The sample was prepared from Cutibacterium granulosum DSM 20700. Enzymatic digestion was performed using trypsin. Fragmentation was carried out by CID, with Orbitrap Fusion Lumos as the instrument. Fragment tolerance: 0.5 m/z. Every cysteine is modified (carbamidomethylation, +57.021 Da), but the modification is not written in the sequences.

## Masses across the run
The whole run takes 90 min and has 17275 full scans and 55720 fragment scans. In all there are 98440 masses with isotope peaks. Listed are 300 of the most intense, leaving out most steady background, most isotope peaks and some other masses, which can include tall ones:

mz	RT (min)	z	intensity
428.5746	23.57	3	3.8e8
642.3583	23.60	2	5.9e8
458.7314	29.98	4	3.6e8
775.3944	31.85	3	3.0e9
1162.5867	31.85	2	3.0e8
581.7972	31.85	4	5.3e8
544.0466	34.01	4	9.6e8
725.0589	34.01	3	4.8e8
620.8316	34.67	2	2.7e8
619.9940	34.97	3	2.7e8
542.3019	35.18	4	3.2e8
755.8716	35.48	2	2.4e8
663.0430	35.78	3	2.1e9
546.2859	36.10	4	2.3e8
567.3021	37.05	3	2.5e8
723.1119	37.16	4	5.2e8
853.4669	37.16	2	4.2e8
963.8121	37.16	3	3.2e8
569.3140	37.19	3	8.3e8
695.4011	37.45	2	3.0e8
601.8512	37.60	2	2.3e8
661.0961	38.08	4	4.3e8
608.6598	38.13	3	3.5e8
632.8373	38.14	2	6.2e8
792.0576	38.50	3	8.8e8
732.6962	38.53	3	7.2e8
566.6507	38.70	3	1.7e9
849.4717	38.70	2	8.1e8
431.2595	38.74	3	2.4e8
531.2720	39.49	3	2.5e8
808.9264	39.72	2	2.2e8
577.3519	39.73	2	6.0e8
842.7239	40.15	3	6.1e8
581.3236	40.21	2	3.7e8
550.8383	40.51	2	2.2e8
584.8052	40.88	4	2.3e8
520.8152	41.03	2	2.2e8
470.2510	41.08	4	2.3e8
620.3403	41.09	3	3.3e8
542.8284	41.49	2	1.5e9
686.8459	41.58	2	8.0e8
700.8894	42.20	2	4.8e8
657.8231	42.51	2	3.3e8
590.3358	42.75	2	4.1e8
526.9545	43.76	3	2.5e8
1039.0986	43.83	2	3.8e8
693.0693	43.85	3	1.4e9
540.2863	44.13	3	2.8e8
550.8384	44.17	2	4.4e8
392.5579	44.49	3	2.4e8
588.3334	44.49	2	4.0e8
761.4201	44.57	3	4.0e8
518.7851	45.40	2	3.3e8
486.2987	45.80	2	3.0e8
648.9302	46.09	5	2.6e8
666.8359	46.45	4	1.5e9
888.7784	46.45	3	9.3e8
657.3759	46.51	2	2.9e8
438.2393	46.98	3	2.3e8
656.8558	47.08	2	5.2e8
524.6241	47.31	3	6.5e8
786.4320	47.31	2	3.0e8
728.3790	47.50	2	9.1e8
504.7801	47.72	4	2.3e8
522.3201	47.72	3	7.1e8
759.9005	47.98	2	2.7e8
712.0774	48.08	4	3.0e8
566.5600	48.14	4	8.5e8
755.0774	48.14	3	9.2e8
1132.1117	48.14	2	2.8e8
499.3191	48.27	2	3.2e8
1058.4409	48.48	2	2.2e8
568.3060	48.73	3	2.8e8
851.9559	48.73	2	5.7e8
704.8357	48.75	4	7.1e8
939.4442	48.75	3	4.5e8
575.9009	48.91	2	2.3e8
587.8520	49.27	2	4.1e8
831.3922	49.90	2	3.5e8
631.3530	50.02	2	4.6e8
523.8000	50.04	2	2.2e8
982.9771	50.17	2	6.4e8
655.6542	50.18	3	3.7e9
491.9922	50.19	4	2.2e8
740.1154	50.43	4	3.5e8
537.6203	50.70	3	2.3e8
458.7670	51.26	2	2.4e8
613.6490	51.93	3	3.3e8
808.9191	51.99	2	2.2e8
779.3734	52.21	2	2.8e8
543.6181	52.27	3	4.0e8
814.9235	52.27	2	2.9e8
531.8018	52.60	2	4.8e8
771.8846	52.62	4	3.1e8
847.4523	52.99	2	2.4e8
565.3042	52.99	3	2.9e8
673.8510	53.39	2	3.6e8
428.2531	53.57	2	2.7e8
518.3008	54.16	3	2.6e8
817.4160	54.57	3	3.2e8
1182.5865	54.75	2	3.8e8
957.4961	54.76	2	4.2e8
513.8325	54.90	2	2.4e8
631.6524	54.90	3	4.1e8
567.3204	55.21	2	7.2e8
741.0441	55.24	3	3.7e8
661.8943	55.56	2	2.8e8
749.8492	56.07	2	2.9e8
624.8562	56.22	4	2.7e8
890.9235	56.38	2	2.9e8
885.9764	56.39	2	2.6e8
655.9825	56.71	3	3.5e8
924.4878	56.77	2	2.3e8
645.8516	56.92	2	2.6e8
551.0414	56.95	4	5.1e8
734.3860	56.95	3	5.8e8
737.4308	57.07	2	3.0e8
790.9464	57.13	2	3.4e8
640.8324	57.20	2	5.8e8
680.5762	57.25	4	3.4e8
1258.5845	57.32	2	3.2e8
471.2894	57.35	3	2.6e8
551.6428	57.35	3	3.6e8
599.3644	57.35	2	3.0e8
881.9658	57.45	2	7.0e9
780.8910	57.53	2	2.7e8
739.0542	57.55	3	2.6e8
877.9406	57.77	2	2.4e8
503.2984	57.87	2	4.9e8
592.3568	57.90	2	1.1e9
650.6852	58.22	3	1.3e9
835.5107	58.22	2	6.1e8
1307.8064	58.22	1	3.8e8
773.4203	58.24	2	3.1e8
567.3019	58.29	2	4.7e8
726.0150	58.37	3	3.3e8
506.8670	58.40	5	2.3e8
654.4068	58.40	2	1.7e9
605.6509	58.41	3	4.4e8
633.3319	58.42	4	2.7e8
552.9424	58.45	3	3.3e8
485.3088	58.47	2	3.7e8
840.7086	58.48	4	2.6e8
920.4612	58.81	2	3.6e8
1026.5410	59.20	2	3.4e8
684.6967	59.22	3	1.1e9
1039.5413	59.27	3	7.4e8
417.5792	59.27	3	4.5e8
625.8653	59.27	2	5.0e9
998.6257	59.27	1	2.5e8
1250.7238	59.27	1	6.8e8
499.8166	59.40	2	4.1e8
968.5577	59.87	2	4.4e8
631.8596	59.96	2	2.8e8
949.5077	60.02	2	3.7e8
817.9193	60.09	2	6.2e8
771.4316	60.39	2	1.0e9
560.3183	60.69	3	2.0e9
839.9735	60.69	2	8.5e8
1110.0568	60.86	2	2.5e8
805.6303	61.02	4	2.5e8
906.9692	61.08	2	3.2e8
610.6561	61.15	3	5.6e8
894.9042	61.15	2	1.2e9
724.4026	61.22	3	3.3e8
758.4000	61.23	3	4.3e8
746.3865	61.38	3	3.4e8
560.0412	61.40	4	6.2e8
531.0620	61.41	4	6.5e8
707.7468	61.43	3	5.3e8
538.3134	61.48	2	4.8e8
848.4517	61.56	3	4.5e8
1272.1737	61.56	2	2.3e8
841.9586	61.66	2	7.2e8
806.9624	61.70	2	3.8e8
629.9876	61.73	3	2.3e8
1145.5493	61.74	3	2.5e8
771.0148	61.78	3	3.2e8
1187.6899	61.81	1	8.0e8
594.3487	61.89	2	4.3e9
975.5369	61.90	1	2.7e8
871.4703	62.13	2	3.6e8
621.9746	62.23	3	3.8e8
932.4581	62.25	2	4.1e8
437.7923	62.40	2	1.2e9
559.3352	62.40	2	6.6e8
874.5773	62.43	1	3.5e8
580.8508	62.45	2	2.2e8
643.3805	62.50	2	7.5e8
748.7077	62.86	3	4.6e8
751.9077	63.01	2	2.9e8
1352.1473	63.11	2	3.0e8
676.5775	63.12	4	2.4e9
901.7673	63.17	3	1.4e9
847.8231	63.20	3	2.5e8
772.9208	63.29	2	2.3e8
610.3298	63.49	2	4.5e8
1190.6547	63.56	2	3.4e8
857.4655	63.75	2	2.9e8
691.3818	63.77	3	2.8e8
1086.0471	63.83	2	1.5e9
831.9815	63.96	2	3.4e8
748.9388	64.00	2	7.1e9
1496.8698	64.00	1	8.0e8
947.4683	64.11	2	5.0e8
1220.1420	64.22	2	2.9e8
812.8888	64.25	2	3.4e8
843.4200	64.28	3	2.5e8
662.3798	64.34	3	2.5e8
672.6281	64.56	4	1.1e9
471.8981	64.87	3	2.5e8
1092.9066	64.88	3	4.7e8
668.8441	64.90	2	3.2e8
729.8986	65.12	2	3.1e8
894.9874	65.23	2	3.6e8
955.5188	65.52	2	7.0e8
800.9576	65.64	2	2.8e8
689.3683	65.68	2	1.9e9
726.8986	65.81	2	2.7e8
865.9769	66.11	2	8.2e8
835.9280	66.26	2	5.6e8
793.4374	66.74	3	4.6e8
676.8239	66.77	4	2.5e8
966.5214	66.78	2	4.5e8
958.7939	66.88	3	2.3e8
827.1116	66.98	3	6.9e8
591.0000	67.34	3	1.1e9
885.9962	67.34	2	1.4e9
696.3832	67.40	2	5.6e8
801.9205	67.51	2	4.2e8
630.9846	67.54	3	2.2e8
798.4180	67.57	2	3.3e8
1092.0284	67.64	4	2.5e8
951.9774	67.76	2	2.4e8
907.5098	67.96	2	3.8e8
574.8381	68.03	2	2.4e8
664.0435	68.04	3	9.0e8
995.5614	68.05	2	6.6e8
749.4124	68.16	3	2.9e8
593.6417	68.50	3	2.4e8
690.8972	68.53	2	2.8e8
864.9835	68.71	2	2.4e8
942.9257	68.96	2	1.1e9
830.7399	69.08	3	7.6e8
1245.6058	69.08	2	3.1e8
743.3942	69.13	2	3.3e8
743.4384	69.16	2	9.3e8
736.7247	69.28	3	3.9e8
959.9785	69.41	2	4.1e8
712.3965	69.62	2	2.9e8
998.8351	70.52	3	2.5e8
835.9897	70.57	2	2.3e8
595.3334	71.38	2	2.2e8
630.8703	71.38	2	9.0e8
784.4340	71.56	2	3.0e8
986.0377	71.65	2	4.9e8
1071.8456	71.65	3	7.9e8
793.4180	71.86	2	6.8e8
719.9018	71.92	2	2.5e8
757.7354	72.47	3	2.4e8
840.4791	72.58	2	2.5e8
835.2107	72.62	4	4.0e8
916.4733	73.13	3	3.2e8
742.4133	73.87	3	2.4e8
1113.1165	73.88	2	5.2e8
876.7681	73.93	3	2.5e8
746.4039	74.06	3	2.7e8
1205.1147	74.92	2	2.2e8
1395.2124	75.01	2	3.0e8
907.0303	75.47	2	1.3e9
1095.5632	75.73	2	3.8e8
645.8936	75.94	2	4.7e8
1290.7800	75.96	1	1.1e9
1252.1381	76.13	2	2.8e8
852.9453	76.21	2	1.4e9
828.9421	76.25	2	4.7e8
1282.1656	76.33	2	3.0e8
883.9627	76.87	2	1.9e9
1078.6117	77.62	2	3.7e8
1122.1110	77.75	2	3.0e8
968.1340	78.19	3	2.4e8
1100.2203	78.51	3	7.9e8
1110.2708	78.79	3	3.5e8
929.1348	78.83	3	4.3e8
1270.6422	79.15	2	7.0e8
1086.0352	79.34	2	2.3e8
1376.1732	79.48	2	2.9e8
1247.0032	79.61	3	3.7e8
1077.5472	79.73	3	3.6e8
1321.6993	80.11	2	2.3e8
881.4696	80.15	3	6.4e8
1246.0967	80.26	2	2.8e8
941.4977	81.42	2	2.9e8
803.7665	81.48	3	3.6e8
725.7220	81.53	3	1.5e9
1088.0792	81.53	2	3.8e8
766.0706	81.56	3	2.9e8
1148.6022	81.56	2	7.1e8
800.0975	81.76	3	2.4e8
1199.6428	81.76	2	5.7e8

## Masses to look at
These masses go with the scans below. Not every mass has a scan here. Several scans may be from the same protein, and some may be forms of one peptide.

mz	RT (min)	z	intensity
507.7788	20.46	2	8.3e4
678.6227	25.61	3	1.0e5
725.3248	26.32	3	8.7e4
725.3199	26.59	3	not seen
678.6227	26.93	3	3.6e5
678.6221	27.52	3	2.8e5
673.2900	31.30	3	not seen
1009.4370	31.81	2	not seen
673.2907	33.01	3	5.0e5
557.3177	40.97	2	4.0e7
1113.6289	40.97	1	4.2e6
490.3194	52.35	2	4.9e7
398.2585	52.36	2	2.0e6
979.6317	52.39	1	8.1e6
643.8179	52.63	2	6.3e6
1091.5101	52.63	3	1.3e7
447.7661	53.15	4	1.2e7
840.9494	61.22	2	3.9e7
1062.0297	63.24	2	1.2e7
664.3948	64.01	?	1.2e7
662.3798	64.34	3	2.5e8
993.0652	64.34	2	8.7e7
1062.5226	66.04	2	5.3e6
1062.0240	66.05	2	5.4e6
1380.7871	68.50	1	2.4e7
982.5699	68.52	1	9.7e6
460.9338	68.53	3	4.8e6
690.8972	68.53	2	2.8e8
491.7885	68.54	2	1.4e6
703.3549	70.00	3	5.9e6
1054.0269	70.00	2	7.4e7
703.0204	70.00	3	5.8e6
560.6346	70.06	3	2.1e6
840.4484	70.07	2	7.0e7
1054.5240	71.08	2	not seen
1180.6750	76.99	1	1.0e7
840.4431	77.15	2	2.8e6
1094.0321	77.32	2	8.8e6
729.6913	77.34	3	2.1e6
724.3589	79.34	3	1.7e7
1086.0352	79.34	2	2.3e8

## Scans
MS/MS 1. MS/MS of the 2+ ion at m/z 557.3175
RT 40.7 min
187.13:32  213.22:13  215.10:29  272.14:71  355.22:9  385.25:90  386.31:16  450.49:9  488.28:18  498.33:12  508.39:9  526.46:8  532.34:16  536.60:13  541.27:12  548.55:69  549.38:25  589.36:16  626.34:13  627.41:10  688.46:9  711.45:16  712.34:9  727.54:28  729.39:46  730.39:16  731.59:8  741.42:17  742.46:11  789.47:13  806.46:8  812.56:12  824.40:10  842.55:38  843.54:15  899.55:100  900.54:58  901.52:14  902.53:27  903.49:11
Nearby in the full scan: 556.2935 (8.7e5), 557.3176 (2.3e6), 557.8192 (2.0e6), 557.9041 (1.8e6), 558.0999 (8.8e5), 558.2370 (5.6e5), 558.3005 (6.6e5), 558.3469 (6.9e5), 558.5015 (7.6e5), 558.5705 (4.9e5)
Fragment matches:
y9	899.55
y3	385.25
y2	272.14
prec-18^2	548.55
y9 M+1	900.54
b8	729.39
b9	842.55
a2	187.13
b2	215.10
b5	488.28
y7	741.42
b8 M+1	730.39
y3 M+1	386.31
b8-18	711.45
b9 M+1	843.54
y6	626.34
b6-18	541.27
y8	812.56
y4	498.33
b9-18	824.40
b8-18 M+1	712.34
b4-18	355.22
y9^2	450.49
ID: TLSADAGIIPR, probability 99%

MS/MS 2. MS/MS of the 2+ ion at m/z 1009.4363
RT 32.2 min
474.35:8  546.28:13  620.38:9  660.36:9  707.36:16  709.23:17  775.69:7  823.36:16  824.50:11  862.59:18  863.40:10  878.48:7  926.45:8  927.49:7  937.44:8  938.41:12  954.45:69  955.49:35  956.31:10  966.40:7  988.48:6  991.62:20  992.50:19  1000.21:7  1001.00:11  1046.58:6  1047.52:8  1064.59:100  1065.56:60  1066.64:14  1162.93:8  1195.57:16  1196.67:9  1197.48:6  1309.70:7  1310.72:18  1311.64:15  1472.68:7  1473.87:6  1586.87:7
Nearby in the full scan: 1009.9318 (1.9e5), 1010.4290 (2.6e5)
Fragment matches:
y10	1064.59
b7	954.45
y10 M+1	1065.56
b7 M+1	955.49
y15^2	862.59
b5	709.23
y7	707.36
b6	823.36
y11	1195.57
b10	1311.64
b4	546.28
b6 M+1	824.50
y11 M+1	1196.67
y6	620.38
y10-17	1047.52
b7-17	937.44
a7	926.45
y13	1472.68
y12	1309.70
y14	1586.87
y13 M+1	1473.87
y10-18	1046.58
ID: YMHNYNMPPYSTGETGR, probability 99%

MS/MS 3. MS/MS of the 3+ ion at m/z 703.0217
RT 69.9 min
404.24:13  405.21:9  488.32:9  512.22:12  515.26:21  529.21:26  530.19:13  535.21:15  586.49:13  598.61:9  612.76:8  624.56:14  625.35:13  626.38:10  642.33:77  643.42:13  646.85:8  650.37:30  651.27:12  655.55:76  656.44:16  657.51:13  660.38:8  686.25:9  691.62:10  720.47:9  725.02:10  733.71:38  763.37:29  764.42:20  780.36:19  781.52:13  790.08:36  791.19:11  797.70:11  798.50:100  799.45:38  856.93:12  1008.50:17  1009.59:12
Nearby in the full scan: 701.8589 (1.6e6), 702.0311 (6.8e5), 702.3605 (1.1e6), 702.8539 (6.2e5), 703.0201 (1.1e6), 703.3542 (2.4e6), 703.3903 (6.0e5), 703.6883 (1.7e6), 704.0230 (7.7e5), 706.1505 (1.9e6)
Fragment matches:
b8	798.50
b6	642.33
y11^2	655.55
y13^2	733.71
b8 M+1	799.45
y14^2	790.08
y5	650.37
y6	763.37
b5	529.21
y8	1008.50
y4	535.21
y3	404.24
b6 M+1	643.42
y5 M+1	651.27
b5-17	512.22
y8 M+1	1009.59
b14-18^2	720.47
ID: GETQILGVSTLNMLDMEQK, probability 90%

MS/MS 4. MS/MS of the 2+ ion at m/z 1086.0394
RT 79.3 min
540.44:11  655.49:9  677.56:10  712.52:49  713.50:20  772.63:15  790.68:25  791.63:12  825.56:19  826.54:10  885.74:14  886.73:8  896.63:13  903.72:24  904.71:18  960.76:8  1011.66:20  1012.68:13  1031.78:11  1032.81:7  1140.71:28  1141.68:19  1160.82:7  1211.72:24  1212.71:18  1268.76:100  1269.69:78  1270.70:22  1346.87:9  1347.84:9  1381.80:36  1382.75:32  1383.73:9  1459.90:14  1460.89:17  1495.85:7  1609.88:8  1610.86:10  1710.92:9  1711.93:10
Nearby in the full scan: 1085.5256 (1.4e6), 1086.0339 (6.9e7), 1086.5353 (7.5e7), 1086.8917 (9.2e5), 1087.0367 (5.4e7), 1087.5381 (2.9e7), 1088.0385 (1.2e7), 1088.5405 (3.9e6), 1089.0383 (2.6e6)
Fragment matches:
y12	1268.76
y12 M+1	1269.69
y6	712.52
y13	1381.80
y13 M+1	1382.75
y10	1140.71
b7	790.68
b8	903.72
y11	1211.72
y9	1011.66
y6 M+1	713.50
y7	825.56
y10 M+1	1141.68
y11 M+1	1212.71
b8 M+1	904.71
b7-18	772.63
b8-18	885.74
b14	1459.90
y8	896.63
y9 M+1	1012.68
b7 M+1	791.63
y4	540.44
b10	1031.78
y7 M+1	826.54
y16 M+1	1711.93
b6	677.56
b13	1346.87
y5	655.49
b13 M+1	1347.84
y16	1710.92
b9	960.76
y15	1609.88
b10 M+1	1032.81
b11	1160.82
ID: YLALTDILGAEDALGDMDFK, probability 99%

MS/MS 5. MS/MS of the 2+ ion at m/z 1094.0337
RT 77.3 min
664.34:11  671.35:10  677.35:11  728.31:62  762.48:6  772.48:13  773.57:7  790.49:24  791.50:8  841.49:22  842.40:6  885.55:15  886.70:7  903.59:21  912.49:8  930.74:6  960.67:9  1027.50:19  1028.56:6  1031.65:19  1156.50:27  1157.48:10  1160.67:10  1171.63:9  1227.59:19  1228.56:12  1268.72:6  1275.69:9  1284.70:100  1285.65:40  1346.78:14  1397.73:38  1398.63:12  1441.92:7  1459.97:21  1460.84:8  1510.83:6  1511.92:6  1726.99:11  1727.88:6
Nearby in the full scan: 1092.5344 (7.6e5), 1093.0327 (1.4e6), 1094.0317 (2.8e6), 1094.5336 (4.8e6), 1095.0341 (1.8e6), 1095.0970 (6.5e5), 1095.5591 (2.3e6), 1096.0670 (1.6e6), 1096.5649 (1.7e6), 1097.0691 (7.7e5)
Against scan 4, this peptide measures about 15.99 Da heavier. Shared peaks include that scan's b6, b7, b8, b9, b10, b11, b13 and b14. Moved by the same mass: scan 4's y5 to 671.35, y6 to 728.31, y7 to 841.49, y8 to 912.49, y9 to 1027.50.
Fragment matches:
y12	1284.70
y6	728.31
y12 M+1	1285.65
y13	1397.73
y10	1156.50
b7	790.49
y7	841.49
b14	1459.97
b8	903.59
y11	1227.59
b10	1031.65
y9	1027.50
b8-18	885.55
b13	1346.78
b7-18	772.48
y13 M+1	1398.63
y11 M+1	1228.56
b6	677.35
y16	1726.99
b11	1160.67
y5	671.35
y10 M+1	1157.48
b9	960.67
b12	1275.69
b7 M+1	791.50
b14 M+1	1460.84
y8	912.49
b7-18 M+1	773.57
b8-18 M+1	886.70
b14-18	1441.92
y14	1510.83
y16 M+1	1727.88
y7 M+1	842.40
a7	762.48
y9 M+1	1028.56
y14 M+1	1511.92
ID: YLALTDILGAEDALGDM[+15.9949]DFK, probability 99%

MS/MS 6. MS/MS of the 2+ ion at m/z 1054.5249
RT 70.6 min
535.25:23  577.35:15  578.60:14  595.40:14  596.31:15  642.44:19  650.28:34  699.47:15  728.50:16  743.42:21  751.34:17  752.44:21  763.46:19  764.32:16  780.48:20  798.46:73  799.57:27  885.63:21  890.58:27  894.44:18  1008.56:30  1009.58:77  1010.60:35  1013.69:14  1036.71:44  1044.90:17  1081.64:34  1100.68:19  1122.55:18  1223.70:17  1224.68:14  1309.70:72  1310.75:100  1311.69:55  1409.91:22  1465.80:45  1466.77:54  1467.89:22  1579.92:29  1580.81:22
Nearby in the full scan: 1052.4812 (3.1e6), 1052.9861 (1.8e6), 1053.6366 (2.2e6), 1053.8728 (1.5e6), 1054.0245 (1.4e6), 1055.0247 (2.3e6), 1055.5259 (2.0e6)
Compared with scan 3, this peptide measures about 0.99 Da heavier. The peaks in common include that scan's b6, b8, y4, y5 and y6.
Fragment matches:
y11	1310.75
y8	1009.58
b8	798.46
y11 M+1	1311.69
y13	1466.77
y8 M+1	1010.60
y5	650.28
b11-18	1081.64
y14	1579.92
b8 M+1	799.57
y4	535.25
y14 M+1	1580.81
y12	1409.91
y13 M+1	1467.89
b9	885.63
b8-18	780.48
b6	642.44
y6	763.46
y9	1122.55
y7	894.44
y10	1223.70
b7	699.47
y10 M+1	1224.68
ID: GETQILGVSTLN[+0.9840]MLDMEQK, probability 90%

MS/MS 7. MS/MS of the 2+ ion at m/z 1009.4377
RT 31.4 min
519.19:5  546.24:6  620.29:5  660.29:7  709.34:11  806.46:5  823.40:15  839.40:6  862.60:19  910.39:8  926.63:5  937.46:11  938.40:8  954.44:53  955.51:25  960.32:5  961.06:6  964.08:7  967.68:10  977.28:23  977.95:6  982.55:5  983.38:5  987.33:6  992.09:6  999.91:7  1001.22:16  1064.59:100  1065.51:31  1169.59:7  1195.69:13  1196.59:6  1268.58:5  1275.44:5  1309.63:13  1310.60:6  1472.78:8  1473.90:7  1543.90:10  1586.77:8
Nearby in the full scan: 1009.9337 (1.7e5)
The same precursor as scan 2. The peaks in common include scan 2's b7, y6, y10, y11, y12, y13, y14 and y15^2.
Fragment matches:
y10	1064.59
b7	954.44
y10 M+1	1065.51
b7 M+1	955.51
y15^2	862.60
b6	823.40
y11	1195.69
y12	1309.63
b7-17	937.46
b5	709.34
y9	967.68
b7-17 M+1	938.40
y13	1472.78
y14	1586.77
y13 M+1	1473.90
y12 M+1	1310.60
b4	546.24
y11 M+1	1196.59
y6	620.29
y5	519.19
b6-17	806.46
ID: YMHNYNMPPYSTGETGR, probability 90%

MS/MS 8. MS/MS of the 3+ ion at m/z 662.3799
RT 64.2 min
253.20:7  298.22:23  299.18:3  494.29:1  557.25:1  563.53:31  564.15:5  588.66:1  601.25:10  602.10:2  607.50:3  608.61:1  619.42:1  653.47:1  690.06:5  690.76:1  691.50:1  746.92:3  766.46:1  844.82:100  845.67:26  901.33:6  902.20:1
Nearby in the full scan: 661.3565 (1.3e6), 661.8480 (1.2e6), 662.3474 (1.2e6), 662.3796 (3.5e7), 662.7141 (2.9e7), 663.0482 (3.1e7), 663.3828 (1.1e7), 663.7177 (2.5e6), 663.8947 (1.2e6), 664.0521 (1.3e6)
Fragment matches:
y14^2	844.82
y14^3	563.53
b3	298.22
y15^2	901.33
y11^2	690.06
b6	607.50
y5	619.42
b6 M+1	608.61
y6	766.46
ID: ALIPVLPTREEFPYAIR, probability 90%

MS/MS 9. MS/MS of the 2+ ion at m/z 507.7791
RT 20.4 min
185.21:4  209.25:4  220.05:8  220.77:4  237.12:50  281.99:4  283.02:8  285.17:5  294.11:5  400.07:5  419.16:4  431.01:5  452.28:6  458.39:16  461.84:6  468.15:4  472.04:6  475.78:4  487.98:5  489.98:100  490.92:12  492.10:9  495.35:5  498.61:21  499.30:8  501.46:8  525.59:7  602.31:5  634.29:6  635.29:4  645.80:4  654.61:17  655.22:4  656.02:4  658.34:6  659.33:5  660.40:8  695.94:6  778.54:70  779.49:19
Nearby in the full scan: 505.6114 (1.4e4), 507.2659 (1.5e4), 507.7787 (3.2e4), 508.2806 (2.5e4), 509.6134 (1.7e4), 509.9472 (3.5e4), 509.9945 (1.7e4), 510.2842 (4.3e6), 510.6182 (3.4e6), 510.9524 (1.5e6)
Fragment matches:
y7	778.54
b2	237.12
prec-18^2	498.61
y7 M+1	779.49
y8^2	458.39
b5	452.28
y5	634.29
b3	294.11
y2-18	285.17
a2	209.25
ID: VHGSALFQR, probability 99%

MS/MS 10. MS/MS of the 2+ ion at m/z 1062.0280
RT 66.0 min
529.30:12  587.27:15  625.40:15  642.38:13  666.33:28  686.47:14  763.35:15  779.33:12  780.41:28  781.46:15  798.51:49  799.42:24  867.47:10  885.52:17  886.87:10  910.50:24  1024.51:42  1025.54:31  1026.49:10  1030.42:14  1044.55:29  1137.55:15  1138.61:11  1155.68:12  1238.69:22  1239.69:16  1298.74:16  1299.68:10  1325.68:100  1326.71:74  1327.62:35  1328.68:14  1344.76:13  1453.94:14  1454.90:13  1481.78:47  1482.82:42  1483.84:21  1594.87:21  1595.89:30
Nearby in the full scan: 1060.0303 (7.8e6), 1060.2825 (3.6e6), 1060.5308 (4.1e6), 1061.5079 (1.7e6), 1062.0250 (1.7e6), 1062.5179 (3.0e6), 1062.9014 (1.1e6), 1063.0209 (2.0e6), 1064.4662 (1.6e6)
Relative to scan 3, the neutral mass is about 16.00 Da heavier. The peaks in common include that scan's b5, b6 and b8. Moved by the same mass: scan 3's y5 to 666.33, y6 to 779.33, y8 to 1024.51.
Fragment matches:
y11	1325.68
y11 M+1	1326.71
b8	798.51
y13	1481.78
y8	1024.51
y13 M+1	1482.82
y8 M+1	1025.54
y5	666.33
b8-18	780.41
b8 M+1	799.42
y7	910.50
y10	1238.69
y14	1594.87
b9	885.52
y10 M+1	1239.69
b6-17	625.40
y9	1137.55
b6	642.38
b13	1344.76
y6	779.33
b5	529.30
y9 M+1	1138.61
b9-18	867.47
ID: GETQILGVSTLNMLDM[+15.9949]EQK, probability 98%

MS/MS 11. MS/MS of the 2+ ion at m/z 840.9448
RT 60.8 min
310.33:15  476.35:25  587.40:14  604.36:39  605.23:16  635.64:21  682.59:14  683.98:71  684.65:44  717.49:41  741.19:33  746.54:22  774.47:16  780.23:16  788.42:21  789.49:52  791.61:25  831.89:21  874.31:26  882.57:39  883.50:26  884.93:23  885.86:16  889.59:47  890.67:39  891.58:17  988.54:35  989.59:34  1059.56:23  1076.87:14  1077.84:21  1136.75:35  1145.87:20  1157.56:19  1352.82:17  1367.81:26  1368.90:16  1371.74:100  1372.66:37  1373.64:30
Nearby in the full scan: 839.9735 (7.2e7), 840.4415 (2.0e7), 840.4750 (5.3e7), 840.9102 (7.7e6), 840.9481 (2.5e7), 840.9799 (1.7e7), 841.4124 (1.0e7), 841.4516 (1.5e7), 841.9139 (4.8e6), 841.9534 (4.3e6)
Fragment matches:
y8	889.59
y6	717.49
y5	604.36
y9	988.54
y4	476.35
y14-18^2	746.54
y7	788.42
y5 M+1	605.23
y5-17	587.40
ID: VAGTSEFVTALQLDTK at M+1, probability 60%; else VAGTSEFVTALQ[+0.9840]LDTK, probability 20%; else anything else, probability 20%
The extra dalton could be deamidation or an isotope peak.

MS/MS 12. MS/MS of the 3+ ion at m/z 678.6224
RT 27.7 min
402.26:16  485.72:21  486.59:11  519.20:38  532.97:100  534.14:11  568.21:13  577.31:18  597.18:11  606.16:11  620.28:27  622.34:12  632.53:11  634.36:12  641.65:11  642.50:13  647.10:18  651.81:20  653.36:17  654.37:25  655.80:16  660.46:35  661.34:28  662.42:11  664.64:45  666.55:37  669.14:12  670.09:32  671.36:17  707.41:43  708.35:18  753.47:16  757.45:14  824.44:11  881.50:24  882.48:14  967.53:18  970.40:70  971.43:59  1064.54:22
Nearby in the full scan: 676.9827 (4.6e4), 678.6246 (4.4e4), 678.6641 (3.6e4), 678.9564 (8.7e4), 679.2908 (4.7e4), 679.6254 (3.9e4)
Compared with scan 7, the neutral mass is about 15.98 Da heavier. Shared peaks include that scan's y5, y6, y9 and y10. Moved by the same mass: scan 7's b7 to 970.40.
Fragment matches:
y10^2	532.97
b7	970.40
b10^2	664.64
y7	707.41
y5	519.20
y6	620.28
y12-18^2	654.37
y10	1064.54
b7^2	485.72
y7 M+1	708.35
y9	967.53
y11^2	606.16
ID: YMHNYNM[+15.9949]PPYSTGETGR, probability 60%; else YM[+15.9949]HNYNMPPYSTGETGR, probability 30%
The peaks do not settle the modification site.

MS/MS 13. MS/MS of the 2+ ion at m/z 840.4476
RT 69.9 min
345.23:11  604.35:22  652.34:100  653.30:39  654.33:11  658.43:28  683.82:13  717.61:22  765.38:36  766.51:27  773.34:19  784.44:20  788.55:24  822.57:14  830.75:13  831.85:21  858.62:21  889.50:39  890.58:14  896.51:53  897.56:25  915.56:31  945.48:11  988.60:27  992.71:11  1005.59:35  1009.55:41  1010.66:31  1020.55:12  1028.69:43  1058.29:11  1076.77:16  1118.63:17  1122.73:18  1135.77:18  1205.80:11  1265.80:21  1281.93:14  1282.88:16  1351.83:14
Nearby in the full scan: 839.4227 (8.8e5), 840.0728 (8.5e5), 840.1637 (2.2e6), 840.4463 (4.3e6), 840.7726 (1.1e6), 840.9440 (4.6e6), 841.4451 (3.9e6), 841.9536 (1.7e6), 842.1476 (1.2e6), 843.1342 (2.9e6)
Fragment matches:
y8	889.50
y9	988.60
y7	788.55
y5	604.35
y6	717.61
b8-18	773.34
y10	1135.77
y10-17	1118.63
b11	1076.77
y12	1351.83
y8 M+1	890.58
b10-18	945.48
y3-18	345.23
ID: VAGTSEFVTALQLDTK, probability 90%

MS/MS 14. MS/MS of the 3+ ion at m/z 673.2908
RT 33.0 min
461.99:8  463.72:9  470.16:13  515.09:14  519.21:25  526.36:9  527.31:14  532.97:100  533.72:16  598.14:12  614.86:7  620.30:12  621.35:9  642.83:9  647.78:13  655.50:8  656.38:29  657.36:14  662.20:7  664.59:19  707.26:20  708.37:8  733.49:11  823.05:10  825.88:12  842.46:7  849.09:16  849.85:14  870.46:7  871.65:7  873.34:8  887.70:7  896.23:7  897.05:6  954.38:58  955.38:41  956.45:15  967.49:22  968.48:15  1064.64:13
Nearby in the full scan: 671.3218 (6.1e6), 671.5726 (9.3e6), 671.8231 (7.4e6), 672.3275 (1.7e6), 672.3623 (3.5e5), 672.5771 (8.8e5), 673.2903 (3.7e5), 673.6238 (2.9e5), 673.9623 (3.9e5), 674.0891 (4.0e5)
Same neutral mass as scan 2, at another charge. The peaks in common include that scan's b7, y6, y7 and y10.
Fragment matches:
y10^2	532.97
b7	954.38
b7 M+1	955.38
b10^2	656.38
y5	519.21
y9	967.49
y7	707.26
y9 M+1	968.48
y10	1064.64
y6	620.30
y11^2	598.14
b8^2	526.36
y12^2	655.50
y7 M+1	708.37
y8	870.46
ID: YMHNYNMPPYSTGETGR, probability 99%

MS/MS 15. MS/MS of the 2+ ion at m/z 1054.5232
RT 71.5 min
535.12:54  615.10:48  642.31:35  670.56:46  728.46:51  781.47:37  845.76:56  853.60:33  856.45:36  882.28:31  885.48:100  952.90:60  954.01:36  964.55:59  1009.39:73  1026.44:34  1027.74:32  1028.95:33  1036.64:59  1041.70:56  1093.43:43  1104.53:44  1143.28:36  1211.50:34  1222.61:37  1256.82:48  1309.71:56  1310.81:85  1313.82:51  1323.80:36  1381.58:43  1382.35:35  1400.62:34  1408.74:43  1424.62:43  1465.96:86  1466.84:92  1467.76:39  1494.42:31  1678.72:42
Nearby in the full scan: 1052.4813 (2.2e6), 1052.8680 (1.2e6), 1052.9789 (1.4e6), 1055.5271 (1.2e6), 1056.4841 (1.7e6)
Fragment matches: -
ID: unknown

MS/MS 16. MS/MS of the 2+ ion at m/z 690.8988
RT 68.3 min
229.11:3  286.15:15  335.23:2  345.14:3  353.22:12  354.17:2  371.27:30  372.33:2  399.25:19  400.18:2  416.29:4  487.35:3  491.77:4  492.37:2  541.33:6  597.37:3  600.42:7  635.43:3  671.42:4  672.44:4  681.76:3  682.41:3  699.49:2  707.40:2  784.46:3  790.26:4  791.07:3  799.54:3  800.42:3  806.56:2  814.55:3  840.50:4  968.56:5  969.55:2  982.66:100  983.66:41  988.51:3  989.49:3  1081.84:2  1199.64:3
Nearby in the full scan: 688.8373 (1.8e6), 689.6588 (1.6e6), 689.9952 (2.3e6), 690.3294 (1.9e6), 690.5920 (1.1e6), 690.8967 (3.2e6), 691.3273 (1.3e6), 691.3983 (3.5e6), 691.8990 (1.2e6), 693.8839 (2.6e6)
Fragment matches:
y10	982.66
y10 M+1	983.66
a4	371.27
b4	399.25
b3	286.15
y6	600.42
y4	416.29
y10^2	491.77
y5	487.35
b2	229.11
y8	814.55
y7	699.49
b4 M+1	400.18
ID: LDGIPADVLAGALR, probability 99%

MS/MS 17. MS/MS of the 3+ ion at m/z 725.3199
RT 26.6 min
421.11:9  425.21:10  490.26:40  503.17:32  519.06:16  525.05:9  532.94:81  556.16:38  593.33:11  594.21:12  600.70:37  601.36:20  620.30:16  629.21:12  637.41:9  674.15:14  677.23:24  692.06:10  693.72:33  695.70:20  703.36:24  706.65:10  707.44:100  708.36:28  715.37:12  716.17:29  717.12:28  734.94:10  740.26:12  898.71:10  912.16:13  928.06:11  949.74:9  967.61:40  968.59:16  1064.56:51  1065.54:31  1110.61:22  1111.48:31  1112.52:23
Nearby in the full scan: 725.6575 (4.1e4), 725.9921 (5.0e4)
Relative to scan 7, this peptide measures about 156.08 Da heavier. The peaks in common include that scan's y6, y9 and y10. Moved by the same mass: that scan's b7 to 1110.61 (b8 here).
Fragment matches:
y7	707.44
y10^2	532.94
y10	1064.56
y9	967.61
b7^2 or b11^3	490.26
b8^2	556.16
y10 M+1	1065.54
y7 M+1	708.36
b8	1110.61
y6	620.30
y9 M+1	968.59
y16^2	928.06
ID: RYMHNYNMPPYSTGETGR, probability 90%

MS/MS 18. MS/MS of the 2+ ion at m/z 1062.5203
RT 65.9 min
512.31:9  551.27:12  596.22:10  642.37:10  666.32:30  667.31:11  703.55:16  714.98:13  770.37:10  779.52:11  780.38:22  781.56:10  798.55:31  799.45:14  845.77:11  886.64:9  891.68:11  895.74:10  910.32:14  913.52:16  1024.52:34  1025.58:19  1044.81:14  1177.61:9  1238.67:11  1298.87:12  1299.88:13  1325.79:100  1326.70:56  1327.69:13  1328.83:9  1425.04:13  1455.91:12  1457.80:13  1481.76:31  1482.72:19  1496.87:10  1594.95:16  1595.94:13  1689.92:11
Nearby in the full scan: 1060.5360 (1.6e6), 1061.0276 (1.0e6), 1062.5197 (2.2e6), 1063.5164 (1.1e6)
Fragment matches:
y11	1325.79
y11 M+1	1326.70
y8	1024.52
b8	798.55
y13	1481.76
y5	666.32
b8-18	780.38
y13 M+1	1482.72
y8 M+1	1025.58
y14	1594.95
b8 M+1	799.45
y14 M+1	1595.94
b14	1457.80
y4	551.27
y10	1238.67
y15-18	1689.92
y5 M+1	667.31
y6	779.52
b6	642.37
b5-17	512.31
ID: GETQILGVSTLNMLDM[+15.9949]EQK at M+1, probability 95%

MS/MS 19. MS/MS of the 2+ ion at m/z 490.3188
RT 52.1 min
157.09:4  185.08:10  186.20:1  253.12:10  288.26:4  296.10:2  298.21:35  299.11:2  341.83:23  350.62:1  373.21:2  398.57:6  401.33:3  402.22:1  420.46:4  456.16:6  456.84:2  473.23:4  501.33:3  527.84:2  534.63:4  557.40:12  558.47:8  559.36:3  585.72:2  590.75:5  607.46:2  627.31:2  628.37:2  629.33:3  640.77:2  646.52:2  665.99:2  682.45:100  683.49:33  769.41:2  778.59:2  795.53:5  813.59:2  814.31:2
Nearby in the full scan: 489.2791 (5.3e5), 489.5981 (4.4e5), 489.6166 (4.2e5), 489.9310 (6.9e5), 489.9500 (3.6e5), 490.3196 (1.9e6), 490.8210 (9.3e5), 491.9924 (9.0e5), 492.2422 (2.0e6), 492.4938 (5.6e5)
Compared with scan 8, this peptide measures about 1005.49 Da lighter. Recurring here: that scan's b3 and b6. Moved by the same mass, divided by the ion's charge: that scan's y14^2 to 341.83 (y6^2 here).
Fragment matches:
y6	682.45
b3	298.21
y6 M+1	683.49
y6^2	341.83
b2	185.08
y7	795.53
y3	373.21
b6	607.46
ID: ALIPVLPTR, probability 98%

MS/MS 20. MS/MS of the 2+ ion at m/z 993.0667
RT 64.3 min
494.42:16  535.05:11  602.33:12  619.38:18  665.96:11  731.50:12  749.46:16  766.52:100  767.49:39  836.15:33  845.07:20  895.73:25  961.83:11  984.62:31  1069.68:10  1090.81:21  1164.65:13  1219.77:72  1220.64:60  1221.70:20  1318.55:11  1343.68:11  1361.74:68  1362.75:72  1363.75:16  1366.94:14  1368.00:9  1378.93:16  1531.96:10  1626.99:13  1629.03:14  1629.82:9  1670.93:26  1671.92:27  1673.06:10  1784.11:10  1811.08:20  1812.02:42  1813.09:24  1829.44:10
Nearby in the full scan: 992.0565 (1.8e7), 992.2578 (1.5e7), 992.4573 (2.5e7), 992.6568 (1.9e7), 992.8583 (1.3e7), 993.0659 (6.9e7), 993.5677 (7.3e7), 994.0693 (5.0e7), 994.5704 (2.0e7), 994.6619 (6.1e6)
Fragment matches:
y6	766.52
y11-17 M+1	1362.75
b11	1219.77
y11-17	1361.74
b11 M+1	1220.64
y6 M+1	767.49
y14-17 M+1	1671.92
y14-17	1670.93
y7	895.73
b10	1090.81
b16	1811.08
y5	619.38
y6-17	749.46
y11	1378.93
b5	494.42
b12	1366.94
b14	1626.99
y5-17	602.33
b9	961.83
y15-17	1784.11
b12 M+1	1368.00
ID: ALIPVLPTREEFPYAIR, probability 99%

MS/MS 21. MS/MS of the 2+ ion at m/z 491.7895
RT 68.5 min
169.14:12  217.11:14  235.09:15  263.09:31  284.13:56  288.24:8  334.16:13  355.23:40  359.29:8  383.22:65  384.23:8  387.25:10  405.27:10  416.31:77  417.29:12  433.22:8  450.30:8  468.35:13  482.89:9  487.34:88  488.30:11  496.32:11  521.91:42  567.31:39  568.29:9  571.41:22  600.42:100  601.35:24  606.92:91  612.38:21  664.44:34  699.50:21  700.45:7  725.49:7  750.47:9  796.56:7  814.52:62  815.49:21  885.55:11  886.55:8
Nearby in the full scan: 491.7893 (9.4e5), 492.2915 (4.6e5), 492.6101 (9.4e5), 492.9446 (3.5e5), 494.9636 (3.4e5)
Compared with scan 16, the neutral mass is about 398.22 Da lighter. The two peak together, so the shorter may have broken off the longer in the ion source. Shared peaks include that scan's y4, y5, y6, y7 and y8.
Fragment matches:
y6	600.42
y5	487.34
y4	416.31
b4	383.22
y8	814.52
b3	284.13
a4	355.23
b6	567.31
y6 M+1	601.35
y7	699.50
y8 M+1	815.49
a5	468.35
y4 M+1	417.29
b2	169.14
b5	496.32
y9	885.55
y5 M+1	488.30
prec-18^2	482.89
b6 M+1	568.29
y2	288.24
y3	359.29
b4 M+1	384.23
y7 M+1	700.45
y8-18	796.56
ID: PADVLAGALR, probability 99%

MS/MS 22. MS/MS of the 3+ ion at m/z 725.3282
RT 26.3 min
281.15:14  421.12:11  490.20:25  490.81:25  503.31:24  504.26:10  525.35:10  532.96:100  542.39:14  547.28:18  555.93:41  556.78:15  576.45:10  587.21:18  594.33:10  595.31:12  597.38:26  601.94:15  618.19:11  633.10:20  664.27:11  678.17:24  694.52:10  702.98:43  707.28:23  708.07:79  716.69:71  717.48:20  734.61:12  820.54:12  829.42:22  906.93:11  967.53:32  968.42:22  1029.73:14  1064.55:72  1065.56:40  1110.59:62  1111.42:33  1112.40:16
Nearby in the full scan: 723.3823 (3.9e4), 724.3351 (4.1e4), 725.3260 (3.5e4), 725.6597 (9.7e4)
Same precursor as scan 17 and at about the same time. The peaks in common include that scan's b8, b8^2, y7, y9, y10 and y10^2.
Fragment matches:
y10^2	532.96
y10	1064.55
b8	1110.59
b8^2	555.93
y10 M+1	1065.56
b8 M+1	1111.42
y9	967.53
b11^3 or b7^2	490.20
y7	707.28
y9 M+1	968.42
b11^2	734.61
b9-18^2	595.31
ID: RYMHNYNMPPYSTGETGR, probability 60%; else anything else, probability 40%

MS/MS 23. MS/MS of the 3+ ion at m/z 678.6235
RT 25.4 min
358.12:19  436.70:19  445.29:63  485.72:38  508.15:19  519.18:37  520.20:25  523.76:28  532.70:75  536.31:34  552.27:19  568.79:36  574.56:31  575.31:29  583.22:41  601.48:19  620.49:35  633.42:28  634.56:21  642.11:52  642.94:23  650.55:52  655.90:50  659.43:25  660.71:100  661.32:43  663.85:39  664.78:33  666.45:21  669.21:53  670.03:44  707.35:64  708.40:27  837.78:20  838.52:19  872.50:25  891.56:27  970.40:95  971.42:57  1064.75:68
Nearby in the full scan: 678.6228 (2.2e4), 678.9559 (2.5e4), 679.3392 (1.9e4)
Fragment matches:
b7	970.40
y10^2	532.70
y10	1064.75
y7	707.35
b7 M+1	971.42
b9^2	583.22
b7^2	485.72
y5	519.18
y6	620.49
y10-18^2	523.76
y7 M+1	708.40
ID: YM[+15.9949]HNYNMPPYSTGETGR, probability 50%; else YMHNYNM[+15.9949]PPYSTGETGR, probability 40%
The peaks do not settle the modification site.

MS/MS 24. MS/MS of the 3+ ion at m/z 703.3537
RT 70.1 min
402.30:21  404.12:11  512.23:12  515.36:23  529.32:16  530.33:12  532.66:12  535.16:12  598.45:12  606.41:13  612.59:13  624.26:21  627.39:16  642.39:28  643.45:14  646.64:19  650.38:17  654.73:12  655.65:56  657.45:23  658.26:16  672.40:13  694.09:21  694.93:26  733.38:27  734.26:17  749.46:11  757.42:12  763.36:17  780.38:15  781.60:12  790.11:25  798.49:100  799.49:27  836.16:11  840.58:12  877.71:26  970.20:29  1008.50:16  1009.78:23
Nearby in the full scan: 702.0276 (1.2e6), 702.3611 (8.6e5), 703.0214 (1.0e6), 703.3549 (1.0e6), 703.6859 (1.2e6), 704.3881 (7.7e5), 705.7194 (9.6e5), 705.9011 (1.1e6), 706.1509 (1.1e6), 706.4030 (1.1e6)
Fragment matches:
b8	798.49
y11^2	655.65
b6	642.39
y13^2	733.38
b8 M+1	799.49
y14^2	790.11
y5	650.38
y6	763.36
b5	529.32
y8	1008.50
b6 M+1	643.45
b5-17	512.23
y4	535.16
y3	404.12
ID: GETQILGVSTLNMLDMEQK at M+1, probability 90%

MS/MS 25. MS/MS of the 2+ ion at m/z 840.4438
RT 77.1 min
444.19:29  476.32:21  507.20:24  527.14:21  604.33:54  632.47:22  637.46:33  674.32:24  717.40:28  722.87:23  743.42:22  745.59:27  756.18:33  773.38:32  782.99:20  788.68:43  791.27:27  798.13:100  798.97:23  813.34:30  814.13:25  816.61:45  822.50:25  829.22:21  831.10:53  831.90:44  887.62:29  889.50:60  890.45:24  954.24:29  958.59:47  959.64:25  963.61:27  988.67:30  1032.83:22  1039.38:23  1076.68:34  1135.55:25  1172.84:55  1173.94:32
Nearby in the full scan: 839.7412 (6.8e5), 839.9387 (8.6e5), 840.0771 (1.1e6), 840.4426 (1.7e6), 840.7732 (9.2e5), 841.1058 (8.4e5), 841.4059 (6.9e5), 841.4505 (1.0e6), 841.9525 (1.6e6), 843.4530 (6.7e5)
Same precursor as scan 13, but 7 min later. The peaks in common include scan 13's b11, y5, y6, y7, y8, y9 and y10.
Fragment matches:
y8	889.50
y5	604.33
prec-18^2	831.10
y7	788.68
b11	1076.68
b8-18	773.38
y9	988.67
y6	717.40
b10	963.61
b8 or y15^2	791.27
y10	1135.55
y8 M+1	890.45
b7-18	674.32
y4	476.32
b6-18	527.14
ID: VAGTSEFVTALQLDTK, probability 99%

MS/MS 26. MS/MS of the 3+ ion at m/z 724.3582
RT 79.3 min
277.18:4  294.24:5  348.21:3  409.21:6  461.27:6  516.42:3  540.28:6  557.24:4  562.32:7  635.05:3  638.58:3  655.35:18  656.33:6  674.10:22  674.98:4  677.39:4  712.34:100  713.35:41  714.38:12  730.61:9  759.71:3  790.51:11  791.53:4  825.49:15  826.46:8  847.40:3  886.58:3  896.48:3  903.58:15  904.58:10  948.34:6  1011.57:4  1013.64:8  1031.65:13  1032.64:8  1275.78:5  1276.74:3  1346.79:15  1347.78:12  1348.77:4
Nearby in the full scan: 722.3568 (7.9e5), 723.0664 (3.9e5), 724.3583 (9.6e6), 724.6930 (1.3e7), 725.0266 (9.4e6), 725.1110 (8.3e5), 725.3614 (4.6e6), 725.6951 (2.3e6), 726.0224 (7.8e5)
The same neutral mass as scan 4, at another charge and at about the same time. The peaks in common include that scan's b10, b13, y4, y5, y6, y7, y8 and y9.
Fragment matches:
y6	712.34
y6 M+1	713.35
b13^2	674.10
y5	655.35
b13	1346.79
y7	825.49
b8	903.58
b10	1031.65
b13 M+1	1347.78
b7	790.51
b8 M+1	904.58
b14^2	730.61
y7 M+1	826.46
b10 M+1	1032.64
y3	409.21
b4	461.27
y5 M+1	656.33
y4	540.28
y2	294.24
b12	1275.78
b6	677.39
y9	1011.57
b7 M+1	791.53
b3	348.21
y12^2	635.05
b10^2	516.42
b12 M+1	1276.74
y8	896.48
b12^2	638.58
ID: YLALTDILGAEDALGDMDFK, probability 99%

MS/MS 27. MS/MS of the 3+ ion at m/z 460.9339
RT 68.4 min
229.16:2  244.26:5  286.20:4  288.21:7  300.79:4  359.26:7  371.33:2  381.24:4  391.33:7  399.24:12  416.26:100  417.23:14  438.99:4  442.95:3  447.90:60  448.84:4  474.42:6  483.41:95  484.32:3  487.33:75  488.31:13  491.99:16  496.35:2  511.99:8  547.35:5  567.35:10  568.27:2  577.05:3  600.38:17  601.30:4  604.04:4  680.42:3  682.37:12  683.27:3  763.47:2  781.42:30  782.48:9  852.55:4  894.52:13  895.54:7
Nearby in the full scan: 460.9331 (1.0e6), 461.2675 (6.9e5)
The same neutral mass as scan 16, in a different charge state and at about the same time. Recurring here: scan 16's b2, b3, y4, y5, y6 and y10^2.
Fragment matches:
y4	416.26
b10^2	483.41
y5	487.33
b9^2	447.90
b8	781.42
y6	600.38
y10^2	491.99
y4 M+1	417.23
y5 M+1	488.31
b9	894.52
b7	682.37
b6	567.35
b8 M+1	782.48
b11^2	511.99
y3	359.26
b8^2	391.33
y2	288.21
b9 M+1	895.54
b10-18^2	474.42
b12^2	547.35
y5^2	244.26
y6 M+1	601.30
b4-18	381.24
b3	286.20
b13^2	604.04
y6^2	300.79
b7 M+1	683.27
y12^2	577.05
b2	229.16
b6 M+1	568.27
b8-18	763.47
b5	496.35
ID: LDGIPADVLAGALR, probability 99%

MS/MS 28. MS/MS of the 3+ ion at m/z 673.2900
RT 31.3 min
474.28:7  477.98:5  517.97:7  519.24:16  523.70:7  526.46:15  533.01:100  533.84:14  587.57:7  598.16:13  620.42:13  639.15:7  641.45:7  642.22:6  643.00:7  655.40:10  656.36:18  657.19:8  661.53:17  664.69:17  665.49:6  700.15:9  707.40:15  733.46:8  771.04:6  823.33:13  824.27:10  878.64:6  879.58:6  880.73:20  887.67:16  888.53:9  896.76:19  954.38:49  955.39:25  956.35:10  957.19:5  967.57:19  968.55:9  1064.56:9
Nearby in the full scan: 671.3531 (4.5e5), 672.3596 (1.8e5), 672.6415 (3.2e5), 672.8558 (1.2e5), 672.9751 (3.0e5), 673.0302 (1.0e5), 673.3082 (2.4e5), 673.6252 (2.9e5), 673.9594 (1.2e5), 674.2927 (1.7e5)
Same precursor as scan 14, but 2 min earlier. Recurring here: scan 14's b10^2, y5, y6, y7, y9, y10, y10^2 and y12^2.
Fragment matches:
y10^2	533.01
b7	954.38
b7 M+1	955.39
y9	967.57
b10^2	656.36
y5	519.24
b8^2	526.46
y7	707.40
b6	823.33
y6	620.42
y12^2	655.40
y10	1064.56
b11^2	700.15
y9 M+1	968.55
b7^2	477.98
ID: YMHNYNMPPYSTGETGR, probability 90%

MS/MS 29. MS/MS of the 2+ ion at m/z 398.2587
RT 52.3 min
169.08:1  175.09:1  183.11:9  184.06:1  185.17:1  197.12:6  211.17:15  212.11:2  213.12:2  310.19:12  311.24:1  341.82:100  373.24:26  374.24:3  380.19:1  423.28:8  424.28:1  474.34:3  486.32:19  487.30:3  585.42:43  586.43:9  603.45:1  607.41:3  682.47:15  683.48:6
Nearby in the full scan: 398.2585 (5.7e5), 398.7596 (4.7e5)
Compared with scan 19, this peptide measures about 184.12 Da lighter. The two peak together, so the shorter may have broken off the longer in the ion source. Recurring here: scan 19's y3, y6 and y6^2. Moved by the same mass: that scan's b6 to 423.28 (b4 here).
Fragment matches:
y6^2	341.82
y5	585.42
y3	373.24
y4	486.32
y6	682.47
b2	211.17
b3	310.19
a2	183.11
y5 M+1	586.43
b4	423.28
y6 M+1	683.48
y4 M+1	487.30
y3 M+1	374.24
b4 M+1	424.28
y1	175.09
b6-18	603.45
ID: IPVLPTR, probability 99%

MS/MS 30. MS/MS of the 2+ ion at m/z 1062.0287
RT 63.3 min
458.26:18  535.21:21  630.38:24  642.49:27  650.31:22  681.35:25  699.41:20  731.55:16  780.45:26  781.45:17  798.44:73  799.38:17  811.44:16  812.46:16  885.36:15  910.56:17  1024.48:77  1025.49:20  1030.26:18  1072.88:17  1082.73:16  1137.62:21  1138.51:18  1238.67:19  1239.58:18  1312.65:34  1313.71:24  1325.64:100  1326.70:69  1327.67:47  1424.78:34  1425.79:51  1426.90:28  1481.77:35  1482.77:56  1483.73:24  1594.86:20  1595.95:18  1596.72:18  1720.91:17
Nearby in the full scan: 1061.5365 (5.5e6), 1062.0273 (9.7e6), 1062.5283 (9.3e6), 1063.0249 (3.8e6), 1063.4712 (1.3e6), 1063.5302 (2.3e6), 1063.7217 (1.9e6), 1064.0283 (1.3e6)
Same precursor as scan 10, but 3 min earlier. A modification may sit on another residue here, which would move the fragments between the two sites. Shared peaks include that scan's b8, y7, y8, y9, y10, y11, y13 and y14.
Fragment matches:
y11	1325.64
y8	1024.48
b8	798.44
y11 M+1	1326.70
y13	1481.77
y12	1424.78
b6	642.49
b8-18	780.45
b7-18	681.35
y5	650.31
y9	1137.62
y4	535.21
y8 M+1	1025.49
b7	699.41
y14	1594.86
y10	1238.67
y14 M+1	1595.95
y9 M+1	1138.51
y10 M+1	1239.58
b8 M+1	799.38
y7	910.56
b11-17	1082.73
ID: GETQILGVSTLNM[+15.9949]LDMEQK, probability 90%; else GETQILGVSTLNMLDM[+15.9949]EQK, probability 5%
The peaks do not settle the modification site.

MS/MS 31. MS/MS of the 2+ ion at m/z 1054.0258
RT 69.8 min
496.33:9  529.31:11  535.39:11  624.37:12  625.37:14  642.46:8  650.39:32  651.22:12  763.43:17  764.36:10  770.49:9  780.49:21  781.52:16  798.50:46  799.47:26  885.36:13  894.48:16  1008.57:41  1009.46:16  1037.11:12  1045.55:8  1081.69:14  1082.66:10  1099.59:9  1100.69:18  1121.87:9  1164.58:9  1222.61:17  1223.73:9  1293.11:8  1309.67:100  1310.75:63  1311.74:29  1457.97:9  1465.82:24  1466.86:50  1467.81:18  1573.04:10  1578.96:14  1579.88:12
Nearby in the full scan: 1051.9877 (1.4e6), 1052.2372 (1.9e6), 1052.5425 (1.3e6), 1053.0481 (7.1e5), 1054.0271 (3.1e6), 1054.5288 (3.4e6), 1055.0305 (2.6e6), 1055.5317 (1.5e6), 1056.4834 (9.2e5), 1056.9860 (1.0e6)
The same neutral mass as scan 3, in a different charge state and at about the same time. Recurring here: that scan's b5, b6, b8, y4, y5, y6 and y8.
Fragment matches:
y11	1309.67
y11 M+1	1310.75
b8	798.50
y8	1008.57
y5	650.39
b8 M+1	799.47
y13	1465.82
b8-18	780.49
y10	1222.61
y6	763.43
y7	894.48
y8 M+1	1009.46
b11-18	1081.69
y14	1578.96
b6-17	625.37
b6-18	624.37
y14 M+1	1579.88
y5 M+1	651.22
y4	535.39
b5	529.31
y6 M+1	764.36
b11	1099.59
b14	1457.97
y10 M+1	1223.73
a8	770.49
b6	642.46
ID: GETQILGVSTLNMLDMEQK, probability 99%

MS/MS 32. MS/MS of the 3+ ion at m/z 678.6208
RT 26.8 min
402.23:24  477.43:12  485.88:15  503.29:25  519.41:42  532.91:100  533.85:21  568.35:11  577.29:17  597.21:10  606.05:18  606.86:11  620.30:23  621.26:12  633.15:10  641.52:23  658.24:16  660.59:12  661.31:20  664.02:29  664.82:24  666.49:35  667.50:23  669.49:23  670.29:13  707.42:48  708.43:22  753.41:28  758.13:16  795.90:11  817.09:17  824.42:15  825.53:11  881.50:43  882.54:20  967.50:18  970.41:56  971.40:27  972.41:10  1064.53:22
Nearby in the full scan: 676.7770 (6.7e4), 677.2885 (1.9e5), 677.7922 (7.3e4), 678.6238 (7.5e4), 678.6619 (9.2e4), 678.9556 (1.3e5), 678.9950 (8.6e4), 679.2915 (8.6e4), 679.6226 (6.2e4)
Compared with scan 7, the neutral mass is about 15.98 Da heavier. Shared peaks include that scan's y5, y6, y9 and y10. Moved by the same mass: scan 7's b7 to 970.41.
Fragment matches:
y10^2	532.91
b7	970.41
y7	707.42
y5	519.41
b7 M+1	971.40
y6	620.30
y10	1064.53
y7 M+1	708.43
y9	967.50
b7^2	485.88
y6 M+1	621.26
ID: YMHNYNM[+15.9949]PPYSTGETGR, probability 50%; else YM[+15.9949]HNYNMPPYSTGETGR, probability 35%
The peaks do not settle the modification site.

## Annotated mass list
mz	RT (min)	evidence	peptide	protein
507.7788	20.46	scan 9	VHGSALFQR	pnp
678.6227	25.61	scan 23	YM[+15.9949]HNYNMPPYSTGETGR (site uncertain)	pnp
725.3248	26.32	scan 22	RYMHNYNMPPYSTGETGR (uncertain)	pnp, if the peptide is right
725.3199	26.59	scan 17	RYMHNYNMPPYSTGETGR	pnp
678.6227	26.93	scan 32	YMHNYNM[+15.9949]PPYSTGETGR (site uncertain)	pnp
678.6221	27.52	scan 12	YMHNYNM[+15.9949]PPYSTGETGR (site uncertain)	pnp
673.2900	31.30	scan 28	YMHNYNMPPYSTGETGR	pnp
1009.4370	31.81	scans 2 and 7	YMHNYNMPPYSTGETGR	pnp
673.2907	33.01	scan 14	YMHNYNMPPYSTGETGR	pnp
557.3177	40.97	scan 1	TLSADAGIIPR	pnp
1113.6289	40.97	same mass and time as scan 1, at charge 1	TLSADAGIIPR	pnp
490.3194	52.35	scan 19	ALIPVLPTR	pnp
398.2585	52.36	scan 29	IPVLPTR	pnp
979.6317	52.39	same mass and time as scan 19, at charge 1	ALIPVLPTR	pnp
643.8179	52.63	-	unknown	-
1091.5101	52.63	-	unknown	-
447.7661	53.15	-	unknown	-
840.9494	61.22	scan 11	VAGTSEFVTALQLDTK at M+1 (uncertain)	pnp, if the peptide is right
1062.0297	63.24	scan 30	GETQILGVSTLNM[+15.9949]LDMEQK (site uncertain)	pnp
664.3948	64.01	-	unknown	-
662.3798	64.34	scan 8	ALIPVLPTREEFPYAIR	pnp
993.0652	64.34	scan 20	ALIPVLPTREEFPYAIR	pnp
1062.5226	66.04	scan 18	GETQILGVSTLNMLDM[+15.9949]EQK at M+1	pnp
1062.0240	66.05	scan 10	GETQILGVSTLNMLDM[+15.9949]EQK	pnp
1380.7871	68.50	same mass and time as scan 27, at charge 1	LDGIPADVLAGALR	pnp
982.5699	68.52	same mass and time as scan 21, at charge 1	PADVLAGALR	pnp
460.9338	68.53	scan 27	LDGIPADVLAGALR	pnp
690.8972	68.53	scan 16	LDGIPADVLAGALR	pnp
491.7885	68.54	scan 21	PADVLAGALR	pnp
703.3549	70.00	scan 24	GETQILGVSTLNMLDMEQK at M+1	pnp
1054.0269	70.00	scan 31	GETQILGVSTLNMLDMEQK	pnp
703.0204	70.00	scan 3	GETQILGVSTLNMLDMEQK	pnp
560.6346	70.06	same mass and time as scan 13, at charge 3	VAGTSEFVTALQLDTK	pnp
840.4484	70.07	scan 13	VAGTSEFVTALQLDTK	pnp
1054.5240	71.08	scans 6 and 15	GETQILGVSTLN[+0.9840]MLDMEQK	pnp
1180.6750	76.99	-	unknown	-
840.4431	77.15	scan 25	VAGTSEFVTALQLDTK	pnp
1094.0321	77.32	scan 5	YLALTDILGAEDALGDM[+15.9949]DFK	pnp
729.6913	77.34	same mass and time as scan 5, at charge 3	YLALTDILGAEDALGDM[+15.9949]DFK	pnp
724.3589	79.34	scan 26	YLALTDILGAEDALGDMDFK	pnp
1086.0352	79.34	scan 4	YLALTDILGAEDALGDMDFK	pnp

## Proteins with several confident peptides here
- Scans 1, 2, 3, 4, 5, 6, 7, 8, 9, 10, 12, 13, 14, 16, 17, 18, 19, 20, 21, 23, 24, 25, 26, 27, 28, 29, 30, 31 and 32: 12 peptides of Polyribonucleotide nucleotidyltransferase (pnp, U1F923). These scans cover residues 351-389, 400-417, 435-451 and 505-554 of its 734 residues. Scans 11 and 22 may belong here too.